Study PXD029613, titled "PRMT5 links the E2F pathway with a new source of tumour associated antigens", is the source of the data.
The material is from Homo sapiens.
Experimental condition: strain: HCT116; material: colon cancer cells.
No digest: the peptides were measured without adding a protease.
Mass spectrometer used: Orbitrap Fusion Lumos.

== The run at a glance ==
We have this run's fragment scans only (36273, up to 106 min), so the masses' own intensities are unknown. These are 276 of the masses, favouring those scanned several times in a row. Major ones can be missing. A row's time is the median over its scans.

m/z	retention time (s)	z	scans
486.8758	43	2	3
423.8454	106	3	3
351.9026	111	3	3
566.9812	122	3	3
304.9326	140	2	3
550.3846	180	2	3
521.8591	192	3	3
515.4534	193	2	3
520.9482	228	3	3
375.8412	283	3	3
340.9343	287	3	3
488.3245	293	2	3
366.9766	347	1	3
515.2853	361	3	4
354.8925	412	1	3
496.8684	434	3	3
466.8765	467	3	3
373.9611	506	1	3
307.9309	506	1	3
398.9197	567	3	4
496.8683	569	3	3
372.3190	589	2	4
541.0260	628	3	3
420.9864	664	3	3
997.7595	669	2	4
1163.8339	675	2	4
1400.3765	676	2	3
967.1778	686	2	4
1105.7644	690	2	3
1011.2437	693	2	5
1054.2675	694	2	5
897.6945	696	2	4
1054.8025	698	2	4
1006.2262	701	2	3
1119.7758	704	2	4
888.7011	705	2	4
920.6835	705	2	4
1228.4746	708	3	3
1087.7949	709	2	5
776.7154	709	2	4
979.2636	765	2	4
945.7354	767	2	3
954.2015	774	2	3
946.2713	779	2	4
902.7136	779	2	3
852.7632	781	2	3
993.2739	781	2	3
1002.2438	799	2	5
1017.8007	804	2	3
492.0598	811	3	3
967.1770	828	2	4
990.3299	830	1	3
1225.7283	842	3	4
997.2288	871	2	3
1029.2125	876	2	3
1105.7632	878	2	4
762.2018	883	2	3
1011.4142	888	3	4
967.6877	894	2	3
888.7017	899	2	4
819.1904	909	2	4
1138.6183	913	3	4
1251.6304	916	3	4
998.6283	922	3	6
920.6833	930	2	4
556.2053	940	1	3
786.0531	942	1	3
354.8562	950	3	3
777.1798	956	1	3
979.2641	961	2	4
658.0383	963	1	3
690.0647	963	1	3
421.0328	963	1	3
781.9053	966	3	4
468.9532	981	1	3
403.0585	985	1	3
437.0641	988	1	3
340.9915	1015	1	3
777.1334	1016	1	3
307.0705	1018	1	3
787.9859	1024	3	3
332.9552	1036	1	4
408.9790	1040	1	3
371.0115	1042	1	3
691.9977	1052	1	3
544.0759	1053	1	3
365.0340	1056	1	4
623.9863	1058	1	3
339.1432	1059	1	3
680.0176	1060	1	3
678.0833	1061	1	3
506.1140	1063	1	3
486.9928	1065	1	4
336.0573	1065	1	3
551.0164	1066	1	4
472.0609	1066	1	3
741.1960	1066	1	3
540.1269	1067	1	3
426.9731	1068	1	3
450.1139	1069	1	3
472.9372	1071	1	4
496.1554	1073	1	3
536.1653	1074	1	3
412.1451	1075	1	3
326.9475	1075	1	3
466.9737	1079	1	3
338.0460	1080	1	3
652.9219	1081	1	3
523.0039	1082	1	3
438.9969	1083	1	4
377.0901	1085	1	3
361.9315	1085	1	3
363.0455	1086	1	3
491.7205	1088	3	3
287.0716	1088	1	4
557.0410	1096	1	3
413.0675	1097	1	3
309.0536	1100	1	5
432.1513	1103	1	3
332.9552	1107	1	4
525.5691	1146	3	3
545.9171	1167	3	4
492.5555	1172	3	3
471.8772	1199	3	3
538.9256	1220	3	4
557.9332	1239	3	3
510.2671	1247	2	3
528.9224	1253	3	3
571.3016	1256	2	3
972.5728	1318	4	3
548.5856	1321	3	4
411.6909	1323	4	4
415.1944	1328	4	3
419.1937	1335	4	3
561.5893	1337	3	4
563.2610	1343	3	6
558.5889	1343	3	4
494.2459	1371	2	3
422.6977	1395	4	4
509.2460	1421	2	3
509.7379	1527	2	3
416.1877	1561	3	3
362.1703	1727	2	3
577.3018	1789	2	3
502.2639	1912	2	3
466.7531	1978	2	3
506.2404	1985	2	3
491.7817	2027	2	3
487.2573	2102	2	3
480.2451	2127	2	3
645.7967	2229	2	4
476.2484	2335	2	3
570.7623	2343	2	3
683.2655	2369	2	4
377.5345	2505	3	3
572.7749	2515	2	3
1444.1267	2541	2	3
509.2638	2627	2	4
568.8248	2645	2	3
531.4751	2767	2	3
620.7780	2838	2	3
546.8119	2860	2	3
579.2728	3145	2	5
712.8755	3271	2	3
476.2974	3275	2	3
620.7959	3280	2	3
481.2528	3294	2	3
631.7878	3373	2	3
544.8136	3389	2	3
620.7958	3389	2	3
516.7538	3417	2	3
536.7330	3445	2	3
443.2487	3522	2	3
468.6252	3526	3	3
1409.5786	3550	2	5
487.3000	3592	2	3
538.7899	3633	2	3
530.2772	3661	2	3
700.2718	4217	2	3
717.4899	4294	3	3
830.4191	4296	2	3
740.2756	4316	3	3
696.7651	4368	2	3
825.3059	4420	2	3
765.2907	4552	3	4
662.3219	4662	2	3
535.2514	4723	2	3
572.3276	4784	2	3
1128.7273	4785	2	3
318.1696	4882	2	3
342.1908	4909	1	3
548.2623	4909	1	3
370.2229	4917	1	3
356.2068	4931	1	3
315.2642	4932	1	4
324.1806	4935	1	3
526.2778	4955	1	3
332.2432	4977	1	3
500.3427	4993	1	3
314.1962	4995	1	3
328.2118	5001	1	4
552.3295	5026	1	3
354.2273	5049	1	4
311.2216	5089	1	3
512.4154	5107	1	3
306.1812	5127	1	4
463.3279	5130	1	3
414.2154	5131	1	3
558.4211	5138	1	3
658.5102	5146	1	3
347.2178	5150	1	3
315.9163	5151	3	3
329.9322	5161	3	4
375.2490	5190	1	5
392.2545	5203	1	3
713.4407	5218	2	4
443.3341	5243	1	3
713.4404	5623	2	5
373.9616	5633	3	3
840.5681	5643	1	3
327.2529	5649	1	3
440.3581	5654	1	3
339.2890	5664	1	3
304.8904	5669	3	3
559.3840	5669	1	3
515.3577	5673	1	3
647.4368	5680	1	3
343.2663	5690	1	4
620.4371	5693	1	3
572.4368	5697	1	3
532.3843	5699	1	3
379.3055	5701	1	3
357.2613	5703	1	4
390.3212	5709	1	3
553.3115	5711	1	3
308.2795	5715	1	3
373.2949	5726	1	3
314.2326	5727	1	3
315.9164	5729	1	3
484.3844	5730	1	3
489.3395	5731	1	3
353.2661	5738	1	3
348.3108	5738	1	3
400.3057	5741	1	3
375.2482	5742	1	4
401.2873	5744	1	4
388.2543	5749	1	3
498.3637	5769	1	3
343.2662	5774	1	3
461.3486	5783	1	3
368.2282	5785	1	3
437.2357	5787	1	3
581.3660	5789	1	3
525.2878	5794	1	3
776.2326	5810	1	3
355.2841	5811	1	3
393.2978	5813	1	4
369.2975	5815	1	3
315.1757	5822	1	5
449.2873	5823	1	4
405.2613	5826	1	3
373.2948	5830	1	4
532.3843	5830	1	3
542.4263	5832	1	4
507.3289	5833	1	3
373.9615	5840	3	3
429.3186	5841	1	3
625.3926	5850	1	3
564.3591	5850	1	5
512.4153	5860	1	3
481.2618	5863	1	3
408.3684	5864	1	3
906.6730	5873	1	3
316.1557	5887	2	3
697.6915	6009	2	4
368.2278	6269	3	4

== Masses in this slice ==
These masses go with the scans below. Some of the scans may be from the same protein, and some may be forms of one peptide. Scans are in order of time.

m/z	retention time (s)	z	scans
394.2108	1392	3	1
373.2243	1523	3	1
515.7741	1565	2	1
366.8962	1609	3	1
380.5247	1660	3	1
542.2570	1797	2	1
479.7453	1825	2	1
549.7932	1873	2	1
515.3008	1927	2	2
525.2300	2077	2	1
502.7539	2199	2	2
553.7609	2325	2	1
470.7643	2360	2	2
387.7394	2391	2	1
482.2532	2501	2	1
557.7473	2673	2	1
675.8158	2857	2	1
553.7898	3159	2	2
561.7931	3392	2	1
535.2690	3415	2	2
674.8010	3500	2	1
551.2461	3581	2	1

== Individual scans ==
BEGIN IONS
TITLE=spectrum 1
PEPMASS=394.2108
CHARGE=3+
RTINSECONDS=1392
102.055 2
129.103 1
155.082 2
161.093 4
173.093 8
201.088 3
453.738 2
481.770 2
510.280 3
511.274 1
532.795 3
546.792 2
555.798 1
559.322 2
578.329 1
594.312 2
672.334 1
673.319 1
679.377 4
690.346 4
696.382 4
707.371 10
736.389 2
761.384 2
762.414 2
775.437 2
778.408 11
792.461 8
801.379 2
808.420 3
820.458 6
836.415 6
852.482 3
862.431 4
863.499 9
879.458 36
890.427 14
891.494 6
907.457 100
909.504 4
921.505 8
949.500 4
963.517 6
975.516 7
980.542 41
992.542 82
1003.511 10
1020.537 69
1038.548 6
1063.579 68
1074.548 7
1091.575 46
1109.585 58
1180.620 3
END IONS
Sequence: AEQRHRELAA
Confidence in the match: 99%
From: Probable ATP-dependent RNA helicase DHX40 (DHX40, Q8IX18)
Labelled peaks: immonium E = 102.055 | y2 = 161.093 | a2 = 173.093 | b2 = 201.088 | y8-18^2+ = 481.770 | y5 = 559.322 | int. QRHR = 578.329 | y6 = 696.382 | b6-17 = 761.384 | b6 = 778.408 | y7 = 852.482 | a7 = 879.458 | b7-17 = 890.427 | b7 = 907.457 | y8-17 = 963.517 | y8 = 980.542 | a8 = 992.542 | b8-17 = 1003.511 | b8 = 1020.537 | a9 = 1063.579 | b9-17 = 1074.548 | b9 = 1091.575 | y9 = 1109.585 | p = 1180.620

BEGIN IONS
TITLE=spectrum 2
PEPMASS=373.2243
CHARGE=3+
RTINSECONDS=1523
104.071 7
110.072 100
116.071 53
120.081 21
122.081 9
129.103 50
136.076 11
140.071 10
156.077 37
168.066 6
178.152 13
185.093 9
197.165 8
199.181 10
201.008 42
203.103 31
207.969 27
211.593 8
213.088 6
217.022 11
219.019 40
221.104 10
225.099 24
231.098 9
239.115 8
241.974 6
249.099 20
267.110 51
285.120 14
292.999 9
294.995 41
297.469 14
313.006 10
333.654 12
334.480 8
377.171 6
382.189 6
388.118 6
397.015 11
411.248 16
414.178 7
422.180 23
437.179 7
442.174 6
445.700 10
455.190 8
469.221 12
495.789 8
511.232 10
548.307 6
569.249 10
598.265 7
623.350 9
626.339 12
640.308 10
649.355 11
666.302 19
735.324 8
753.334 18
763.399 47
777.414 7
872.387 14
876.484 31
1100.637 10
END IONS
Sequence: KLLNTHHRV
Confidence in the match: 99%
From: Stromal cell-derived factor 2-like protein 1 (SDF2L1, Q9HCN8)
Labelled peaks: immonium H = 110.072 | y3 = 411.248 | y4 = 548.307 | y5 = 649.355 | y6 = 763.399 | y7 = 876.484
Probable second peptide in the scan: TEHSPFHEH, 3+, precursor 374.17. Ions: y1 = 156.077 | b2 = 231.098 | y2 = 285.120 | y3 = 422.180 | b4 = 455.190 | y4 = 569.249 | y5 = 666.302 | y6 = 753.334

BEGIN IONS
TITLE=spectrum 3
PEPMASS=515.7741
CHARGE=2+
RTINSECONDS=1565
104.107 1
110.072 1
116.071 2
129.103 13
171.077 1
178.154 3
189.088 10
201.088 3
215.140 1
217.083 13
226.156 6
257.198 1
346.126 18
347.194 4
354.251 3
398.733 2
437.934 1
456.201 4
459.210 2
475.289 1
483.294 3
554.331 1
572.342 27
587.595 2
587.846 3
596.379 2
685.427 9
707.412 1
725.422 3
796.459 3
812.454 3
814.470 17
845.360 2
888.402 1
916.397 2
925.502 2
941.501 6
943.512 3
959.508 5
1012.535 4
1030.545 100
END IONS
Sequence: SEELPKKEA
Confidence in the match: 99%
From: DNA-directed RNA polymerase III subunit RPC8 (POLR3H, Q9Y535)
Labelled peaks: a2 = 189.088 | y2-18 = 201.088 | b2 = 217.083 | int. PK = 226.156 | int. KK = 257.198 | b3 = 346.126 | y3 = 347.194 | int. PKK = 354.251 | y7-18^2+ = 398.733 | b4 = 459.210 | y4 = 475.289 | int. PKKE = 483.294 | y5-18 = 554.331 | y5 = 572.342 | y6 = 685.427 | y7-18 = 796.459 | b7 = 812.454 | y7 = 814.470 | y8-18 = 925.502 | b8 = 941.501 | y8 = 943.512 | p = 1030.545

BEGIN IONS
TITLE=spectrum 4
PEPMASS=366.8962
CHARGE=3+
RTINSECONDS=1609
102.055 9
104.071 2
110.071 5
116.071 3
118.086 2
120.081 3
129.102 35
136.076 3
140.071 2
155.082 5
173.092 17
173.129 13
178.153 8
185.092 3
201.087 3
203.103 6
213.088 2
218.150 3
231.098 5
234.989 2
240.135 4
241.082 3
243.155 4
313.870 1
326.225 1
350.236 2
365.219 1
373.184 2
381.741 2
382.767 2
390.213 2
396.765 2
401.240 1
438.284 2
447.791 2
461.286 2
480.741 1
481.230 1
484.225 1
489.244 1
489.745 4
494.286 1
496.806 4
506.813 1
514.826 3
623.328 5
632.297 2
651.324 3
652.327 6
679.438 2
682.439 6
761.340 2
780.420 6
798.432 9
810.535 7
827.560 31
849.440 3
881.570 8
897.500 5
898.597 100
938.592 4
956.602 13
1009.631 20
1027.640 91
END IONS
Sequence: AEAKARRILA
Confidence in the match: 99%
From: ATP-binding cassette sub-family F member 1 (ABCF1, Q8NE71)
Labelled peaks: immonium E = 102.055 | a2 = 173.092 | b2 = 201.087 | y6^2+ = 350.236 | b9-17^2+ = 496.806 | y6-17 = 682.439 | y7-17 = 810.535 | y7 = 827.560 | y8-17 = 881.570 | y8 = 898.597 | b9 = 1009.631 | y9 = 1027.640

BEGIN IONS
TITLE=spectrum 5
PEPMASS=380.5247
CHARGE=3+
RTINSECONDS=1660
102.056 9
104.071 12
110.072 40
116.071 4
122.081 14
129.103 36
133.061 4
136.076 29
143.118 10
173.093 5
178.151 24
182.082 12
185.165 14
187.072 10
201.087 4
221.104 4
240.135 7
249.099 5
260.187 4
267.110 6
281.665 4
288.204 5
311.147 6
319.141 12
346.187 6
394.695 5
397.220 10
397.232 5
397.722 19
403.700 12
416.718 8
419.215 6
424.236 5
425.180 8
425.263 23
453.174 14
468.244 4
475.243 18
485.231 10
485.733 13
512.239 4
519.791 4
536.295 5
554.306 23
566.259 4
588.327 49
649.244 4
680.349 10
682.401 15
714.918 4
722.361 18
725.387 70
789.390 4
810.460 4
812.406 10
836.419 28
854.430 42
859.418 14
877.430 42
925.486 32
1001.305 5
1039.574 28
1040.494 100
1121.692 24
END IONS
Sequence: VADEHLRHY
Confidence in the match: 99%
From: Protein tweety homolog 2 (TTYH2, Q9BSA4)
Labelled peaks: immonium E = 102.056 | immonium H = 110.072 | immonium Y = 136.076 | a2 = 143.118 | y1 = 182.082 | int. AD = 187.072 | int. EH-18 = 249.099 | int. EH = 267.110 | y2 = 319.141 | int. ADEH = 453.174 | y3 = 475.243 | y7^2+ = 485.231 | y8-17^2+ = 512.239 | int. EHLR = 536.295 | y4 = 588.327 | y5 = 725.387 | y6-18 = 836.419 | y6 = 854.430 | y8 = 1040.494

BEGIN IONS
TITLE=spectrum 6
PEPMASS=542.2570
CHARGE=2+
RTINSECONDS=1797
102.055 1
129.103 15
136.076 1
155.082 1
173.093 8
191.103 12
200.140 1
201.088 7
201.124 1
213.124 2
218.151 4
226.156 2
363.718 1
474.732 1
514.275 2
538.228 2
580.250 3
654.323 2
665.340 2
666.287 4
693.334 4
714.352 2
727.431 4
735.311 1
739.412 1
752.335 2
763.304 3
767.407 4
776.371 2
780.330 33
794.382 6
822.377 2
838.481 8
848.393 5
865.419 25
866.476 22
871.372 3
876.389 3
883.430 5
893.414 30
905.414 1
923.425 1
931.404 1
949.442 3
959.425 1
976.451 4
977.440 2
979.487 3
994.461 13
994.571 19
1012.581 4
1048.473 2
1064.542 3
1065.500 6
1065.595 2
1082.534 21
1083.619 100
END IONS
Sequence: AEAEHQNLTA
Confidence in the match: 99%
From: PR domain zinc finger protein 15 (PRDM15, P57071)
Labelled peaks: immonium E = 102.055 | a2 = 173.093 | y2 = 191.103 | b2 = 201.088 | b5 = 538.228 | y6-18 = 665.340 | b6 = 666.287 | a7 = 752.335 | b7-17 = 763.304 | b7 = 780.330 | y7-18 = 794.382 | y8-18 = 865.419 | b8-17 = 876.389 | y8 = 883.430 | b8 = 893.414 | b9-18 = 976.451 | b9-17 = 977.440 | b9 = 994.461

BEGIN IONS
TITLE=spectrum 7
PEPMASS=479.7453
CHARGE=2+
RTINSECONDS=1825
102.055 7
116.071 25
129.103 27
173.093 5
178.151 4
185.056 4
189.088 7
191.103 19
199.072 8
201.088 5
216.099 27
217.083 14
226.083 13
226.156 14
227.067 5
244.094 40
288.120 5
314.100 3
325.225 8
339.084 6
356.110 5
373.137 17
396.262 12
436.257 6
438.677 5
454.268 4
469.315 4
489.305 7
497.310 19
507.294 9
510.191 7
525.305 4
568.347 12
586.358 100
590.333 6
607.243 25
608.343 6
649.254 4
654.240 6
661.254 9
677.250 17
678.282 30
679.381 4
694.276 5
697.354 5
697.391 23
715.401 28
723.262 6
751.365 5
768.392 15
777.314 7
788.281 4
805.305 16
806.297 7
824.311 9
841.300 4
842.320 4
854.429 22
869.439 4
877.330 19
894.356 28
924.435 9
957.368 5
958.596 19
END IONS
Sequence: NEEPKVATA
Confidence in the match: 99%
From: Eukaryotic translation initiation factor 2A (EIF2A, Q9BY44)
Labelled peaks: immonium E = 102.055 | y2-18 = 173.093 | y2 = 191.103 | a2 = 216.099 | b2-18 = 226.083 | int. PK = 226.156 | b2-17 = 227.067 | b2 = 244.094 | int. PKV = 325.225 | b3-17 = 356.110 | b3 = 373.137 | int. PKVA = 396.262 | int. EPKV = 454.268 | y5 = 489.305 | int. PKVAT = 497.310 | y6-18 = 568.347 | y6 = 586.358 | b6 = 697.354 | y7-18 = 697.391 | y7 = 715.401 | b7-17 = 751.365 | b7 = 768.392 | b8 = 869.439

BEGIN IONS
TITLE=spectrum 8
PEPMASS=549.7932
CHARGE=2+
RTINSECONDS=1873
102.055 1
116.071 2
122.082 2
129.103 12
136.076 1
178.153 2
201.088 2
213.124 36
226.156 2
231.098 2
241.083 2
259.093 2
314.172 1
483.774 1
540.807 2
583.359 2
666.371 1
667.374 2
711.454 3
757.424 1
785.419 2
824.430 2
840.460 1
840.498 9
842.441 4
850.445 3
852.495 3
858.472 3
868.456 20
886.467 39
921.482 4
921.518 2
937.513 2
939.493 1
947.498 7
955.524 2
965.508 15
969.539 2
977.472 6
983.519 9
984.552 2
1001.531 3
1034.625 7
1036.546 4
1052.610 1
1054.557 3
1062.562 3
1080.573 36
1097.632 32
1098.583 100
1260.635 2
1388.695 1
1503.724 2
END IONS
Sequence: EEEKRLTPP
Confidence in the match: 99%
From: Sulfhydryl oxidase 2 (QSOX2, Q6ZRP7)
Labelled peaks: a1 = 102.055 | y1 = 116.071 | y2 = 213.124 | a2 = 231.098 | b2-18 = 241.083 | b2 = 259.093 | y3 = 314.172 | y5 = 583.359 | y6 = 711.454 | a6 = 757.424 | b6 = 785.419 | y7 = 840.498 | a7 = 858.472 | b7-18 = 868.456 | b7 = 886.467 | a8 = 955.524 | b8-18 = 965.508 | y8 = 969.539 | b8 = 983.519 | p = 1098.583

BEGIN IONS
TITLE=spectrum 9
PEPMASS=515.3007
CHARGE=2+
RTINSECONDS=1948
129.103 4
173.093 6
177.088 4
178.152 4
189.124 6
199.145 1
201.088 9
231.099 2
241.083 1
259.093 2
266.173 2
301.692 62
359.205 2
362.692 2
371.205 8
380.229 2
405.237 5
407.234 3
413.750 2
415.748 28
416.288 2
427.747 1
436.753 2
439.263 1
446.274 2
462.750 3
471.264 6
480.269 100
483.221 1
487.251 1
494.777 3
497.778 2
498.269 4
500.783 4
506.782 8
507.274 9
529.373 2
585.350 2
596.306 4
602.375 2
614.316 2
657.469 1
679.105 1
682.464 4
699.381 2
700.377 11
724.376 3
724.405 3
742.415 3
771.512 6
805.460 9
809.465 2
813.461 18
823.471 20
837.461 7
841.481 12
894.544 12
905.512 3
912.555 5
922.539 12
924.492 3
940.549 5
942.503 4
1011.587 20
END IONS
Sequence: EENKIKVVA
Confidence in the match: 99%
From: Apoptosis inhibitor 5 (API5, Q9BZZ5)
Labelled peaks: y2 = 189.124 | a2 = 231.099 | b2-18 = 241.083 | b2 = 259.093 | y4 = 416.288 | b4-18 = 483.221 | y5 = 529.373 | b5-18 = 596.306 | b5 = 614.316 | y6 = 657.469 | b6-18 = 724.405 | b6 = 742.415 | y7 = 771.512 | b7-18 = 823.471 | b7 = 841.481 | a8 = 912.555 | b8-18 = 922.539 | b8 = 940.549

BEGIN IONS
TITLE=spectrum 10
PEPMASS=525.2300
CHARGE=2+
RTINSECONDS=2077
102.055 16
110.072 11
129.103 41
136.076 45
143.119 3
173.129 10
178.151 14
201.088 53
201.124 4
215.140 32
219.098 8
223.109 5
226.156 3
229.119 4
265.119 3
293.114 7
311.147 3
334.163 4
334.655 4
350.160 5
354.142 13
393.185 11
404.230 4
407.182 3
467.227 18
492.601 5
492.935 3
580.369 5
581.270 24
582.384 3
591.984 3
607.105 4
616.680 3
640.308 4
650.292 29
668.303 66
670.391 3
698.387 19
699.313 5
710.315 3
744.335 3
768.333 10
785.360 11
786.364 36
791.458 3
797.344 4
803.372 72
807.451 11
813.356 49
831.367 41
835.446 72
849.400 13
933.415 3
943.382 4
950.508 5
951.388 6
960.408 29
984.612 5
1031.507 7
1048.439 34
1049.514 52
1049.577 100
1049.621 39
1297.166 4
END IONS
Sequence: SEHLNSYEA
Confidence in the match: 99%
From: TBC1 domain family member 15 (TBC1D15, Q8TC07)
Labelled peaks: immonium E = 102.055 | immonium H = 110.072 | immonium Y = 136.076 | y2-18 = 201.088 | y2 = 219.098 | b6^2+ = 334.655 | b3 = 354.142 | b7-18^2+ = 407.182 | b4 = 467.227 | b5 = 581.270 | a6 = 640.308 | b6-18 = 650.292 | b6 = 668.303 | a7 = 803.372 | b7-18 = 813.356 | b7 = 831.367 | b8-17 = 943.382 | b8 = 960.408

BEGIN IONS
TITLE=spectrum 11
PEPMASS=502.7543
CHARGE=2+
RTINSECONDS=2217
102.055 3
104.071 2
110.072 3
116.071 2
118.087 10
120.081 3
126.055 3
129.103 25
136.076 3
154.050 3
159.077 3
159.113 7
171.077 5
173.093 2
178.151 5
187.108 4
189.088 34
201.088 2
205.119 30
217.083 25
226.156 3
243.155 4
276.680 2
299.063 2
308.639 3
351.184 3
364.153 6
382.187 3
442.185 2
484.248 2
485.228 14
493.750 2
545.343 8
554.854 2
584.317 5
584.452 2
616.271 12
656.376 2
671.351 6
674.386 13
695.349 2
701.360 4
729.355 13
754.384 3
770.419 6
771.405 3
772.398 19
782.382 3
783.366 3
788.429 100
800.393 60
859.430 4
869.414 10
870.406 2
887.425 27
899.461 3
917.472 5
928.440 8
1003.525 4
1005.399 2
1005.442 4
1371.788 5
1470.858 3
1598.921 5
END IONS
Sequence: SENERLASV
Confidence in the match: 99%
From: Protein bicaudal D homolog 2 (BICD2, Q8TD16)
Labelled peaks: immonium E = 102.055 | y1 = 118.087 | int. AS = 159.077 | y2-18 = 187.108 | a2 = 189.088 | y2 = 205.119 | b2 = 217.083 | b5^2+ = 308.639 | p-18^2+ = 493.750 | y5 = 545.343 | b5 = 616.271 | y6-18 = 656.376 | y6 = 674.386 | a6 = 701.360 | b6 = 729.355 | y7-18 = 770.419 | y7-17 = 771.405 | a7 = 772.398 | b7-18 = 782.382 | b7-17 = 783.366 | y7 = 788.429 | b7 = 800.393 | a8 = 859.430 | b8-18 = 869.414 | b8-17 = 870.406 | b8 = 887.425 | y8-18 = 899.461 | y8 = 917.472

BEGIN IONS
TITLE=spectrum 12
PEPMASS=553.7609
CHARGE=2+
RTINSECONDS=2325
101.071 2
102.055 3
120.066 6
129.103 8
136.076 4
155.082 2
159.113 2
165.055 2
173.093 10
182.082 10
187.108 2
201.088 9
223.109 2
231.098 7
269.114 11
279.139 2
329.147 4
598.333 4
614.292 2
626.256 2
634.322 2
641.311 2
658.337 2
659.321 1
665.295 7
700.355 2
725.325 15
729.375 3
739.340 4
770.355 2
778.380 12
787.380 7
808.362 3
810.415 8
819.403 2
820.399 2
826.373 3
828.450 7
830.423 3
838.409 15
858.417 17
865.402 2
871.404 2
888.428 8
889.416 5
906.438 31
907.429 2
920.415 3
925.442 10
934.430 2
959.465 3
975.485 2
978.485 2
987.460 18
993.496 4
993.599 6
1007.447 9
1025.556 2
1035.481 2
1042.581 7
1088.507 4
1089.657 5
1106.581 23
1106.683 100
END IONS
Sequence: AEQLRMEET
Confidence in the match: 99%
From: ATP-binding cassette sub-family F member 1 (ABCF1, Q8NE71)
Labelled peaks: immonium Q = 101.071 | y1-18 = 102.055 | y1 = 120.066 | a2 = 173.093 | b2 = 201.088 | y2-18 = 231.098 | b3 = 329.147 | b5 = 598.333 | y5 = 665.295 | b6 = 729.375 | y6 = 778.380 | a7 = 830.423 | b7 = 858.417 | y7-18 = 888.428 | y7-17 = 889.416 | y7 = 906.438 | a8 = 959.465 | b8 = 987.460 | y8 = 1035.481
Probable second peptide in the scan: KLDEDVKM(ox)I, 2+, precursor 553.79. Ions: y2 = 279.139 | b6 = 700.355 | b7 = 828.450 | y7 = 865.402 | b8 = 975.485 | y8 = 978.485

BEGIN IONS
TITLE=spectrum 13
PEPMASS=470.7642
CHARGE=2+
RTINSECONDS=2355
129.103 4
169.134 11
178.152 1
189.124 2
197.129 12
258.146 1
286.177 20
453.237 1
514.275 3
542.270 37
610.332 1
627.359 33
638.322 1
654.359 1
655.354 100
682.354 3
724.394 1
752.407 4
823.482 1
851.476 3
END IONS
Sequence: REGQALPVA
Confidence in the match: 95%
From: Speckle targeted PIP5K1A-regulated poly(A) polymerase (TUT1, Q9H6E5)
Labelled peaks: int. PV-28 = 169.134 | y2 = 189.124 | int. PV = 197.129 | y3 = 286.177 | a5 = 514.275 | b5 = 542.270 | a6 = 627.359 | b6-17 = 638.322 | b6 = 655.354 | b7 = 752.407 | a8 = 823.482 | b8 = 851.476

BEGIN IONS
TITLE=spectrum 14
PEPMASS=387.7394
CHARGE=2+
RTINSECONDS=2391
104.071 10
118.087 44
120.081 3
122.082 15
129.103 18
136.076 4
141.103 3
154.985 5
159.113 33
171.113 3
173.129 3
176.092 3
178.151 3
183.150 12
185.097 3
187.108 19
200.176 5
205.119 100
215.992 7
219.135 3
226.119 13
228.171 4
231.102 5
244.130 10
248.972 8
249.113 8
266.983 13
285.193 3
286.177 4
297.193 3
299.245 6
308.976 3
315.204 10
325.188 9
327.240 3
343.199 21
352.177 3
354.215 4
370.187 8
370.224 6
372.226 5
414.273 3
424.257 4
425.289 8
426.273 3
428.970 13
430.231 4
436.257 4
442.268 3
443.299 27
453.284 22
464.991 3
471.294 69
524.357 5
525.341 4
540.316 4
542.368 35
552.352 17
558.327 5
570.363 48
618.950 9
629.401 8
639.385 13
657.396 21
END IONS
Sequence: KVGSVVSV
Confidence in the match: 99%
From: Sodium-dependent phosphate transporter 1 (SLC20A1, Q8WUM9)
Labelled peaks: y1 = 118.087 | y2-18 = 187.108 | a2 = 200.176 | y2 = 205.119 | int. VGS-18 = 226.119 | b2 = 228.171 | int. VGS = 244.130 | b3 = 285.193 | y3-18 = 286.177 | int. VGSV = 343.199 | b4-18 = 354.215 | b4 = 372.226 | a5 = 443.299 | b5-18 = 453.284 | b5 = 471.294 | a6 = 542.368 | b6-18 = 552.352 | b6 = 570.363 | a7 = 629.401 | b7-18 = 639.385 | b7 = 657.396

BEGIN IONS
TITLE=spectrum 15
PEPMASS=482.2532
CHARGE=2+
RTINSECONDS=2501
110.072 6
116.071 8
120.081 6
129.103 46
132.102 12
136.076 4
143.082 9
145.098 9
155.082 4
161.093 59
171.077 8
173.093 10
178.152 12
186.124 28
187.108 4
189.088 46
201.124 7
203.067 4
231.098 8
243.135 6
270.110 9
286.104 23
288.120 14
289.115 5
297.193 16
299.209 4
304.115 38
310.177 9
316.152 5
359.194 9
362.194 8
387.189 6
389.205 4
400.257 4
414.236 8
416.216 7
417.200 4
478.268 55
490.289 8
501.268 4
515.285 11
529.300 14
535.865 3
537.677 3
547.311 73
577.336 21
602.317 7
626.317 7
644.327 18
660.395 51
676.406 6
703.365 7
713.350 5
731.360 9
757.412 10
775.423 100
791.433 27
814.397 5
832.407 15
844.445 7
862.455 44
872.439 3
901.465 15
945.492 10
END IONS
Sequence: TSDLGKTEL
Confidence in the match: 99%
From: Zinc finger MYM-type protein 1 (ZMYM1, Q5SVZ6)
Labelled peaks: y1 = 132.102 | a2 = 161.093 | b2-18 = 171.077 | int. GK = 186.124 | b2 = 189.088 | int. SD = 203.067 | int. TE = 231.098 | y2-18 = 243.135 | b3-18 = 286.104 | int. LGK = 299.209 | b3 = 304.115 | int. SDL = 316.152 | int. KTE = 359.194 | y3 = 362.194 | a4 = 389.205 | int. LGKT = 400.257 | int. DLGK = 414.236 | int. GKTE = 416.216 | b4 = 417.200 | y4 = 490.289 | y5-18 = 529.300 | y5 = 547.311 | b6 = 602.317 | y6 = 660.395 | b7 = 703.365 | y7-18 = 757.412 | y7 = 775.423 | b8-18 = 814.397 | b8 = 832.407 | y8-18 = 844.445 | y8 = 862.455

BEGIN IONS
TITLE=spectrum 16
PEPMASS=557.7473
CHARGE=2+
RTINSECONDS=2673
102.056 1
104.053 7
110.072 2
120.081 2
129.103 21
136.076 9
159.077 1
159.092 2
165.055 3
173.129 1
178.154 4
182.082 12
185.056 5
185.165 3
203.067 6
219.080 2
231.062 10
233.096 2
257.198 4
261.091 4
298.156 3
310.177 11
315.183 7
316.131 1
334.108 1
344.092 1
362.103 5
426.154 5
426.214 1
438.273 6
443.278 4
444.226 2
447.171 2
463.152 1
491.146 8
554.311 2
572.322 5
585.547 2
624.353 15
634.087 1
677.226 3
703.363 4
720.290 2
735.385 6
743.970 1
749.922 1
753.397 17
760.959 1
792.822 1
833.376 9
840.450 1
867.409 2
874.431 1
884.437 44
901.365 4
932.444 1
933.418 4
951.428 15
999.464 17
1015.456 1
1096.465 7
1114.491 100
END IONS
Sequence: DDMEWKKY
Confidence in the match: 99%
From: Protein SGT1 homolog (SUGT1, Q9Y2Z0)
Labelled peaks: immonium E = 102.056 | immonium M = 104.053 | immonium Y = 136.076 | immonium W = 159.092 | y1 = 182.082 | a2 = 203.067 | b2 = 231.062 | int. ME-28 = 233.096 | int. KK = 257.198 | int. ME = 261.091 | y2 = 310.177 | int. WK = 315.183 | int. EW = 316.131 | a3 = 334.108 | b3-18 = 344.092 | b3 = 362.103 | int. EWK-18 = 426.214 | y3 = 438.273 | int. WKK = 443.278 | int. EWK = 444.226 | int. MEW = 447.171 | a4 = 463.152 | b4 = 491.146 | int. EWKK = 572.322 | y4 = 624.353 | b5 = 677.226 | y5-18 = 735.385 | y5 = 753.397 | y6-17 = 867.409 | y6 = 884.437 | b7 = 933.418 | y7 = 999.464 | p = 1114.491

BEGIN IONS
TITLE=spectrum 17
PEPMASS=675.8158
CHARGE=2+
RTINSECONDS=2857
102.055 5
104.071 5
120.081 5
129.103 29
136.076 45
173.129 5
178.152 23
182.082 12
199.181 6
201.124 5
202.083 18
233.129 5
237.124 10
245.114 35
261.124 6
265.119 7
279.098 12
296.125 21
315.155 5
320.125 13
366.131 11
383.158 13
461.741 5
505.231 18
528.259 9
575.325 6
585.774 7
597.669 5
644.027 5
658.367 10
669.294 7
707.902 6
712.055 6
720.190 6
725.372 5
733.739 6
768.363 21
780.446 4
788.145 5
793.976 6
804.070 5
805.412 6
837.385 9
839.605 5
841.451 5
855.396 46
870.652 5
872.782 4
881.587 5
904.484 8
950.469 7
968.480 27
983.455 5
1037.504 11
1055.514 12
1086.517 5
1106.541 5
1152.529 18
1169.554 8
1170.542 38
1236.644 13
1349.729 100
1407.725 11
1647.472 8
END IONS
Sequence: YTEKM(ox)VSISNY
Confidence in the match: 99%
From: Ribosomal RNA small subunit methyltransferase NEP1 (EMG1, Q92979)
Labelled peaks: immonium E = 102.055 | immonium Y = 136.076 | int. SI-28 = 173.129 | y1 = 182.082 | int. SI = 201.124 | int. SN = 202.083 | a2 = 237.124 | b2 = 265.119 | y2-17 = 279.098 | y2 = 296.125 | y3-17 = 366.131 | y3 = 383.158 | b4-17 = 505.231 | b9^2+ = 528.259 | y10-17^2+ = 585.774 | b5 = 669.294 | b6 = 768.363 | b7-18 = 837.385 | b7 = 855.396 | b8-64 = 904.484 | b8-18 = 950.469 | b8 = 968.480 | b9-18 = 1037.504 | b9 = 1055.514 | y9 = 1086.517 | b10-17 = 1152.529 | b10 = 1169.554 | y10-17 = 1170.542

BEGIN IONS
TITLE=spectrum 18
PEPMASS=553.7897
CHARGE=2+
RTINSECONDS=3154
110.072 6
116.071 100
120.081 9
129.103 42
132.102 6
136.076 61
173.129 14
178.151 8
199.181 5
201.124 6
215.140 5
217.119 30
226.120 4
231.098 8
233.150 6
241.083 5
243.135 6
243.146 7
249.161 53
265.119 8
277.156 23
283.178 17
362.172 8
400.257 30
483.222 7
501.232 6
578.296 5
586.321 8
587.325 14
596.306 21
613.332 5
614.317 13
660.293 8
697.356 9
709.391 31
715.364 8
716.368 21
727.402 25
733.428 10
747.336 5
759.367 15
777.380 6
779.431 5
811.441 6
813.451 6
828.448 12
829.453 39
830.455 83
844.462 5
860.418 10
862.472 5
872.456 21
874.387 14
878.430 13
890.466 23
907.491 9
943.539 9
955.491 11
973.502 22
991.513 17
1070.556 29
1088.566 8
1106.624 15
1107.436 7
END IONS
Sequence: EENKLIYTP
Confidence in the match: 99%
From: ADP-ribosylation factor-like protein 2-binding protein (ARL2BP, Q9Y2Y0)
Labelled peaks: y1 = 116.071 | immonium Y = 136.076 | y2 = 217.119 | a2 = 231.098 | b2-18 = 241.083 | y3-18 = 362.172 | b4-18 = 483.222 | b4 = 501.232 | b5-18 = 596.306 | b5 = 614.317 | b6-18 = 709.391 | b6 = 727.402 | a7 = 862.472 | b7-18 = 872.456 | b7 = 890.466 | b8-18 = 973.502 | b8 = 991.513
Probable second peptide in the scan: YILEGEPGKV, 2+, precursor 552.80. Ions: b2 = 277.156 | y4 = 400.257 | y6 = 586.321 | y7 = 715.364 | y8 = 828.448

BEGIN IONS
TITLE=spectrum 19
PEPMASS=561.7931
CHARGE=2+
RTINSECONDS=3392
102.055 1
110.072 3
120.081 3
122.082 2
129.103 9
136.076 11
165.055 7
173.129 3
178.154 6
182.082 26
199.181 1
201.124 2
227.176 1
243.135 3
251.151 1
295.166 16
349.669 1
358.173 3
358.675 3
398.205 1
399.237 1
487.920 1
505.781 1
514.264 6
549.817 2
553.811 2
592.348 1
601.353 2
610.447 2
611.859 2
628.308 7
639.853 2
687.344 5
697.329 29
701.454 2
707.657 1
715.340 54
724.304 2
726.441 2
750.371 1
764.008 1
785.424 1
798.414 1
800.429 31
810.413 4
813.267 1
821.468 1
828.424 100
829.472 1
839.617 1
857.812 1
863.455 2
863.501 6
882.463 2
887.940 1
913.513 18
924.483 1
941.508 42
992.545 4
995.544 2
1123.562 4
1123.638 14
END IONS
Sequence: RIEDNSLLY
Confidence in the match: 99%
From: Glomulin (GLMN, Q92990)
Labelled peaks: immonium E = 102.055 | immonium Y = 136.076 | int. SL-28 = 173.129 | y1 = 182.082 | int. LL-28 = 199.181 | int. SL = 201.124 | int. LL = 227.176 | int. IE = 243.135 | y2 = 295.166 | b6^2+ = 358.173 | b3 = 399.237 | b4 = 514.264 | b5 = 628.308 | a6 = 687.344 | b6-18 = 697.329 | b6 = 715.340 | a7 = 800.429 | b7-18 = 810.413 | b7 = 828.424 | a8 = 913.513 | b8-17 = 924.483 | b8 = 941.508

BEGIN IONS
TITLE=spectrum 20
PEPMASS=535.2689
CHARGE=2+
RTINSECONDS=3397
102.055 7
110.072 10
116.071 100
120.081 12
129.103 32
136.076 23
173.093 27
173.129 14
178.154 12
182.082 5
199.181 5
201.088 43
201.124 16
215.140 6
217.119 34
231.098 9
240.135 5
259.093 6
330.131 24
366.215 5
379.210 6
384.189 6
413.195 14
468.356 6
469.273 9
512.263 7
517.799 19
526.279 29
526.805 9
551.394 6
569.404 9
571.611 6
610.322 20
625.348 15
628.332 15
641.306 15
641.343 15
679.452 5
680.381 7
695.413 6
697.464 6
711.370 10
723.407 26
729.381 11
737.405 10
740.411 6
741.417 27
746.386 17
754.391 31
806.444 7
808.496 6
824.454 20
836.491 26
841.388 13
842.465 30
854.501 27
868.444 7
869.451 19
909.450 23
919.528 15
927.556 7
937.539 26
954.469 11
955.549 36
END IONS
Sequence: AEEVFQHIP
Confidence in the match: 99%
From: Isoleucine--tRNA ligase, mitochondrial (IARS2, Q9NSE4)
Labelled peaks: immonium E = 102.055 | immonium H = 110.072 | y1 = 116.071 | immonium F = 120.081 | a2 = 173.093 | b2 = 201.088 | b3 = 330.131 | y3 = 366.215 | int. QHI = 379.210 | int. FQH = 413.195 | int. VFQH = 512.263 | int. FQHI = 526.279 | y5 = 641.343 | y6 = 740.411 | b7 = 841.388 | y7 = 869.451 | b8 = 954.469

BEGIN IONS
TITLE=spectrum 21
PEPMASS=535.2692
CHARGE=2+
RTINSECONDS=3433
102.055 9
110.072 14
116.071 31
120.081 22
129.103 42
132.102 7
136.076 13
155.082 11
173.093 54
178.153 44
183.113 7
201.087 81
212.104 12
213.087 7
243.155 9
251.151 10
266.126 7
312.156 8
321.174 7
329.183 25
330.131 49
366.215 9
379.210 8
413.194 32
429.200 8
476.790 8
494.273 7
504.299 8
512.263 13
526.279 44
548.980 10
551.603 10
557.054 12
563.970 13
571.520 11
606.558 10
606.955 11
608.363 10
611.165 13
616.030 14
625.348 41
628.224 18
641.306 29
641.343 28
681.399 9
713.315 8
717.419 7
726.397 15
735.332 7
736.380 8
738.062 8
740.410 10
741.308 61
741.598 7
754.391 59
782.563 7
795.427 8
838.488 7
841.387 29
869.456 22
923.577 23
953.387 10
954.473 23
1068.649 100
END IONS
The same precursor as scan 20. Recurring here: that scan's b3, b7, b8, y1, y3, y5, y6 and y7.
Sequence: AEEVFQHIP
Confidence in the match: 99%
From: Isoleucine--tRNA ligase, mitochondrial (IARS2, Q9NSE4)
Labelled peaks: immonium E = 102.055 | immonium H = 110.072 | y1 = 116.071 | immonium F = 120.081 | a2 = 173.093 | b2 = 201.087 | y5^2+ = 321.174 | b3 = 330.131 | y3 = 366.215 | int. QHI = 379.210 | int. FQH = 413.194 | b4 = 429.200 | y4 = 494.273 | int. VFQH = 512.263 | int. FQHI = 526.279 | y5 = 641.343 | y6 = 740.410 | b7 = 841.387 | y7 = 869.456 | b8 = 954.473

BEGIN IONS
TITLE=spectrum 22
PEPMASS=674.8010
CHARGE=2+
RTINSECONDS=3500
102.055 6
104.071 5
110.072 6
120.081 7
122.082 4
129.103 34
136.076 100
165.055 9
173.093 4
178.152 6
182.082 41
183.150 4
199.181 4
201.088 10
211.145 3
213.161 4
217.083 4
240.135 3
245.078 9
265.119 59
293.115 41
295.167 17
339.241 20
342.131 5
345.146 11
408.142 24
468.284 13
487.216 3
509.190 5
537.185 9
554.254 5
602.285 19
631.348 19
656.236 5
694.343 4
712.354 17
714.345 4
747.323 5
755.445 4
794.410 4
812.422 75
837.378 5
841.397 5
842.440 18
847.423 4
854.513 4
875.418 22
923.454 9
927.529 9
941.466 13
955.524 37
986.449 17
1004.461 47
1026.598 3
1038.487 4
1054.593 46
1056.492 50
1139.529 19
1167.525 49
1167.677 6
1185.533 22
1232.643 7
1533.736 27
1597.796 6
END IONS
Sequence: YEDEPLKEYY
Confidence in the match: 99%
From: Polycomb group RING finger protein 2 (PCGF2, P35227)
Labelled peaks: immonium E = 102.055 | immonium Y = 136.076 | y1 = 182.082 | int. PL-28 = 183.150 | int. PL = 211.145 | int. ED-28 = 217.083 | int. ED = 245.078 | a2 = 265.119 | b2 = 293.115 | int. PLK = 339.241 | int. DEP = 342.131 | y2 = 345.146 | b3 = 408.142 | int. EPLK = 468.284 | a4 = 509.190 | b4 = 537.185 | y4 = 602.285 | int. PLKEY = 631.348 | b6 = 747.323 | y6-18 = 794.410 | y6 = 812.422 | a7 = 847.423 | b7 = 875.418 | y7-18 = 923.454 | y7 = 941.466 | b8-18 = 986.449 | b8 = 1004.461 | y8-18 = 1038.487 | y8 = 1056.492 | a9 = 1139.529 | b9 = 1167.525 | y9 = 1185.533
Probable second peptide in the scan: AETGQVQKIVLY, 2+, precursor 674.88. Ions: b2 = 201.088 | y2 = 295.167 | b5 = 487.216 | b7 = 714.345 | b8 = 842.440 | b9 = 955.524 | b10 = 1054.593 | b11 = 1167.677

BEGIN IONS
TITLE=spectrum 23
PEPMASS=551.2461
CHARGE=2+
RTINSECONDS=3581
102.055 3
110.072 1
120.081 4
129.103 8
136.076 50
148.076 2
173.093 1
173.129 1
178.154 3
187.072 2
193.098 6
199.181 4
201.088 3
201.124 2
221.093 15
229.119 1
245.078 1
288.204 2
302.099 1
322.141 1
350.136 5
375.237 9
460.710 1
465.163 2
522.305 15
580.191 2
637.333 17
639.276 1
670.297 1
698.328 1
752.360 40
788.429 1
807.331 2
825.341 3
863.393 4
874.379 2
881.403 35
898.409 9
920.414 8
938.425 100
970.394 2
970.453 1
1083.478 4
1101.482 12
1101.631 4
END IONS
Sequence: YGEDDFSRL
Confidence in the match: 99%
From: SAP30-binding protein (SAP30BP, Q9UHR5)
Labelled peaks: immonium E = 102.055 | immonium F = 120.081 | immonium Y = 136.076 | int. GE = 187.072 | a2 = 193.098 | b2 = 221.093 | int. ED = 245.078 | y2 = 288.204 | int. GED = 302.099 | a3 = 322.141 | b3 = 350.136 | y3 = 375.237 | y8-18^2+ = 460.710 | b4 = 465.163 | y4 = 522.305 | b5 = 580.191 | y5 = 637.333 | y6 = 752.360 | y7-18 = 863.393 | y7 = 881.403 | y8-18 = 920.414 | y8 = 938.425 | b8 = 970.394 | p = 1101.482

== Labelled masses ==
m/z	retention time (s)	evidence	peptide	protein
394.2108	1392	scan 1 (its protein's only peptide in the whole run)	AEQRHRELAA	DHX40 (rests on one peptide)
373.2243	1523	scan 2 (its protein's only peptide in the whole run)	KLLNTHHRV	SDF2L1 (rests on one peptide)
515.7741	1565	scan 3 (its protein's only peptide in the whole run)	SEELPKKEA	POLR3H (rests on one peptide)
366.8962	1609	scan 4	AEAKARRILA	ABCF1
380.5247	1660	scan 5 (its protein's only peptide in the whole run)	VADEHLRHY	TTYH2 (rests on one peptide)
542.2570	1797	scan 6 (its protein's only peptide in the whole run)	AEAEHQNLTA	PRDM15 (rests on one peptide)
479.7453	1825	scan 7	NEEPKVATA	EIF2A
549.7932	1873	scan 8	EEEKRLTPP	QSOX2
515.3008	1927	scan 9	EENKIKVVA	API5
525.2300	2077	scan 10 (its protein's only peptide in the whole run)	SEHLNSYEA	TBC1D15 (rests on one peptide)
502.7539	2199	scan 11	SENERLASV	BICD2
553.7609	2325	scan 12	AEQLRMEET	ABCF1
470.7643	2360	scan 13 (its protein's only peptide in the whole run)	REGQALPVA	TUT1 (rests on one peptide)
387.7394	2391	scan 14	KVGSVVSV	SLC20A1
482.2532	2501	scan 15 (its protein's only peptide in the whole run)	TSDLGKTEL	ZMYM1 (rests on one peptide)
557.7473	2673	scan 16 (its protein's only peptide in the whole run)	DDMEWKKY	SUGT1 (rests on one peptide)
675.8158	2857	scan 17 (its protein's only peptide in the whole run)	YTEKM(ox)VSISNY	EMG1 (rests on one peptide)
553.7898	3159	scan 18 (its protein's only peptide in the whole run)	EENKLIYTP	ARL2BP (rests on one peptide)
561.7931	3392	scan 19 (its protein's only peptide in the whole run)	RIEDNSLLY	GLMN (rests on one peptide)
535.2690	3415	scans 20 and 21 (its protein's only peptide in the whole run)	AEEVFQHIP	IARS2 (rests on one peptide)
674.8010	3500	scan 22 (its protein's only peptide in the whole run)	YEDEPLKEYY	PCGF2 (rests on one peptide)
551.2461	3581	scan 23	YGEDDFSRL	SAP30BP

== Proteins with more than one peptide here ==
- Scans 4 and 12: 2 peptides of ATP-binding cassette sub-family F member 1 (ABCF1, Q8NE71). These scans cover residues 427-436 and 698-706 of its 845 residues.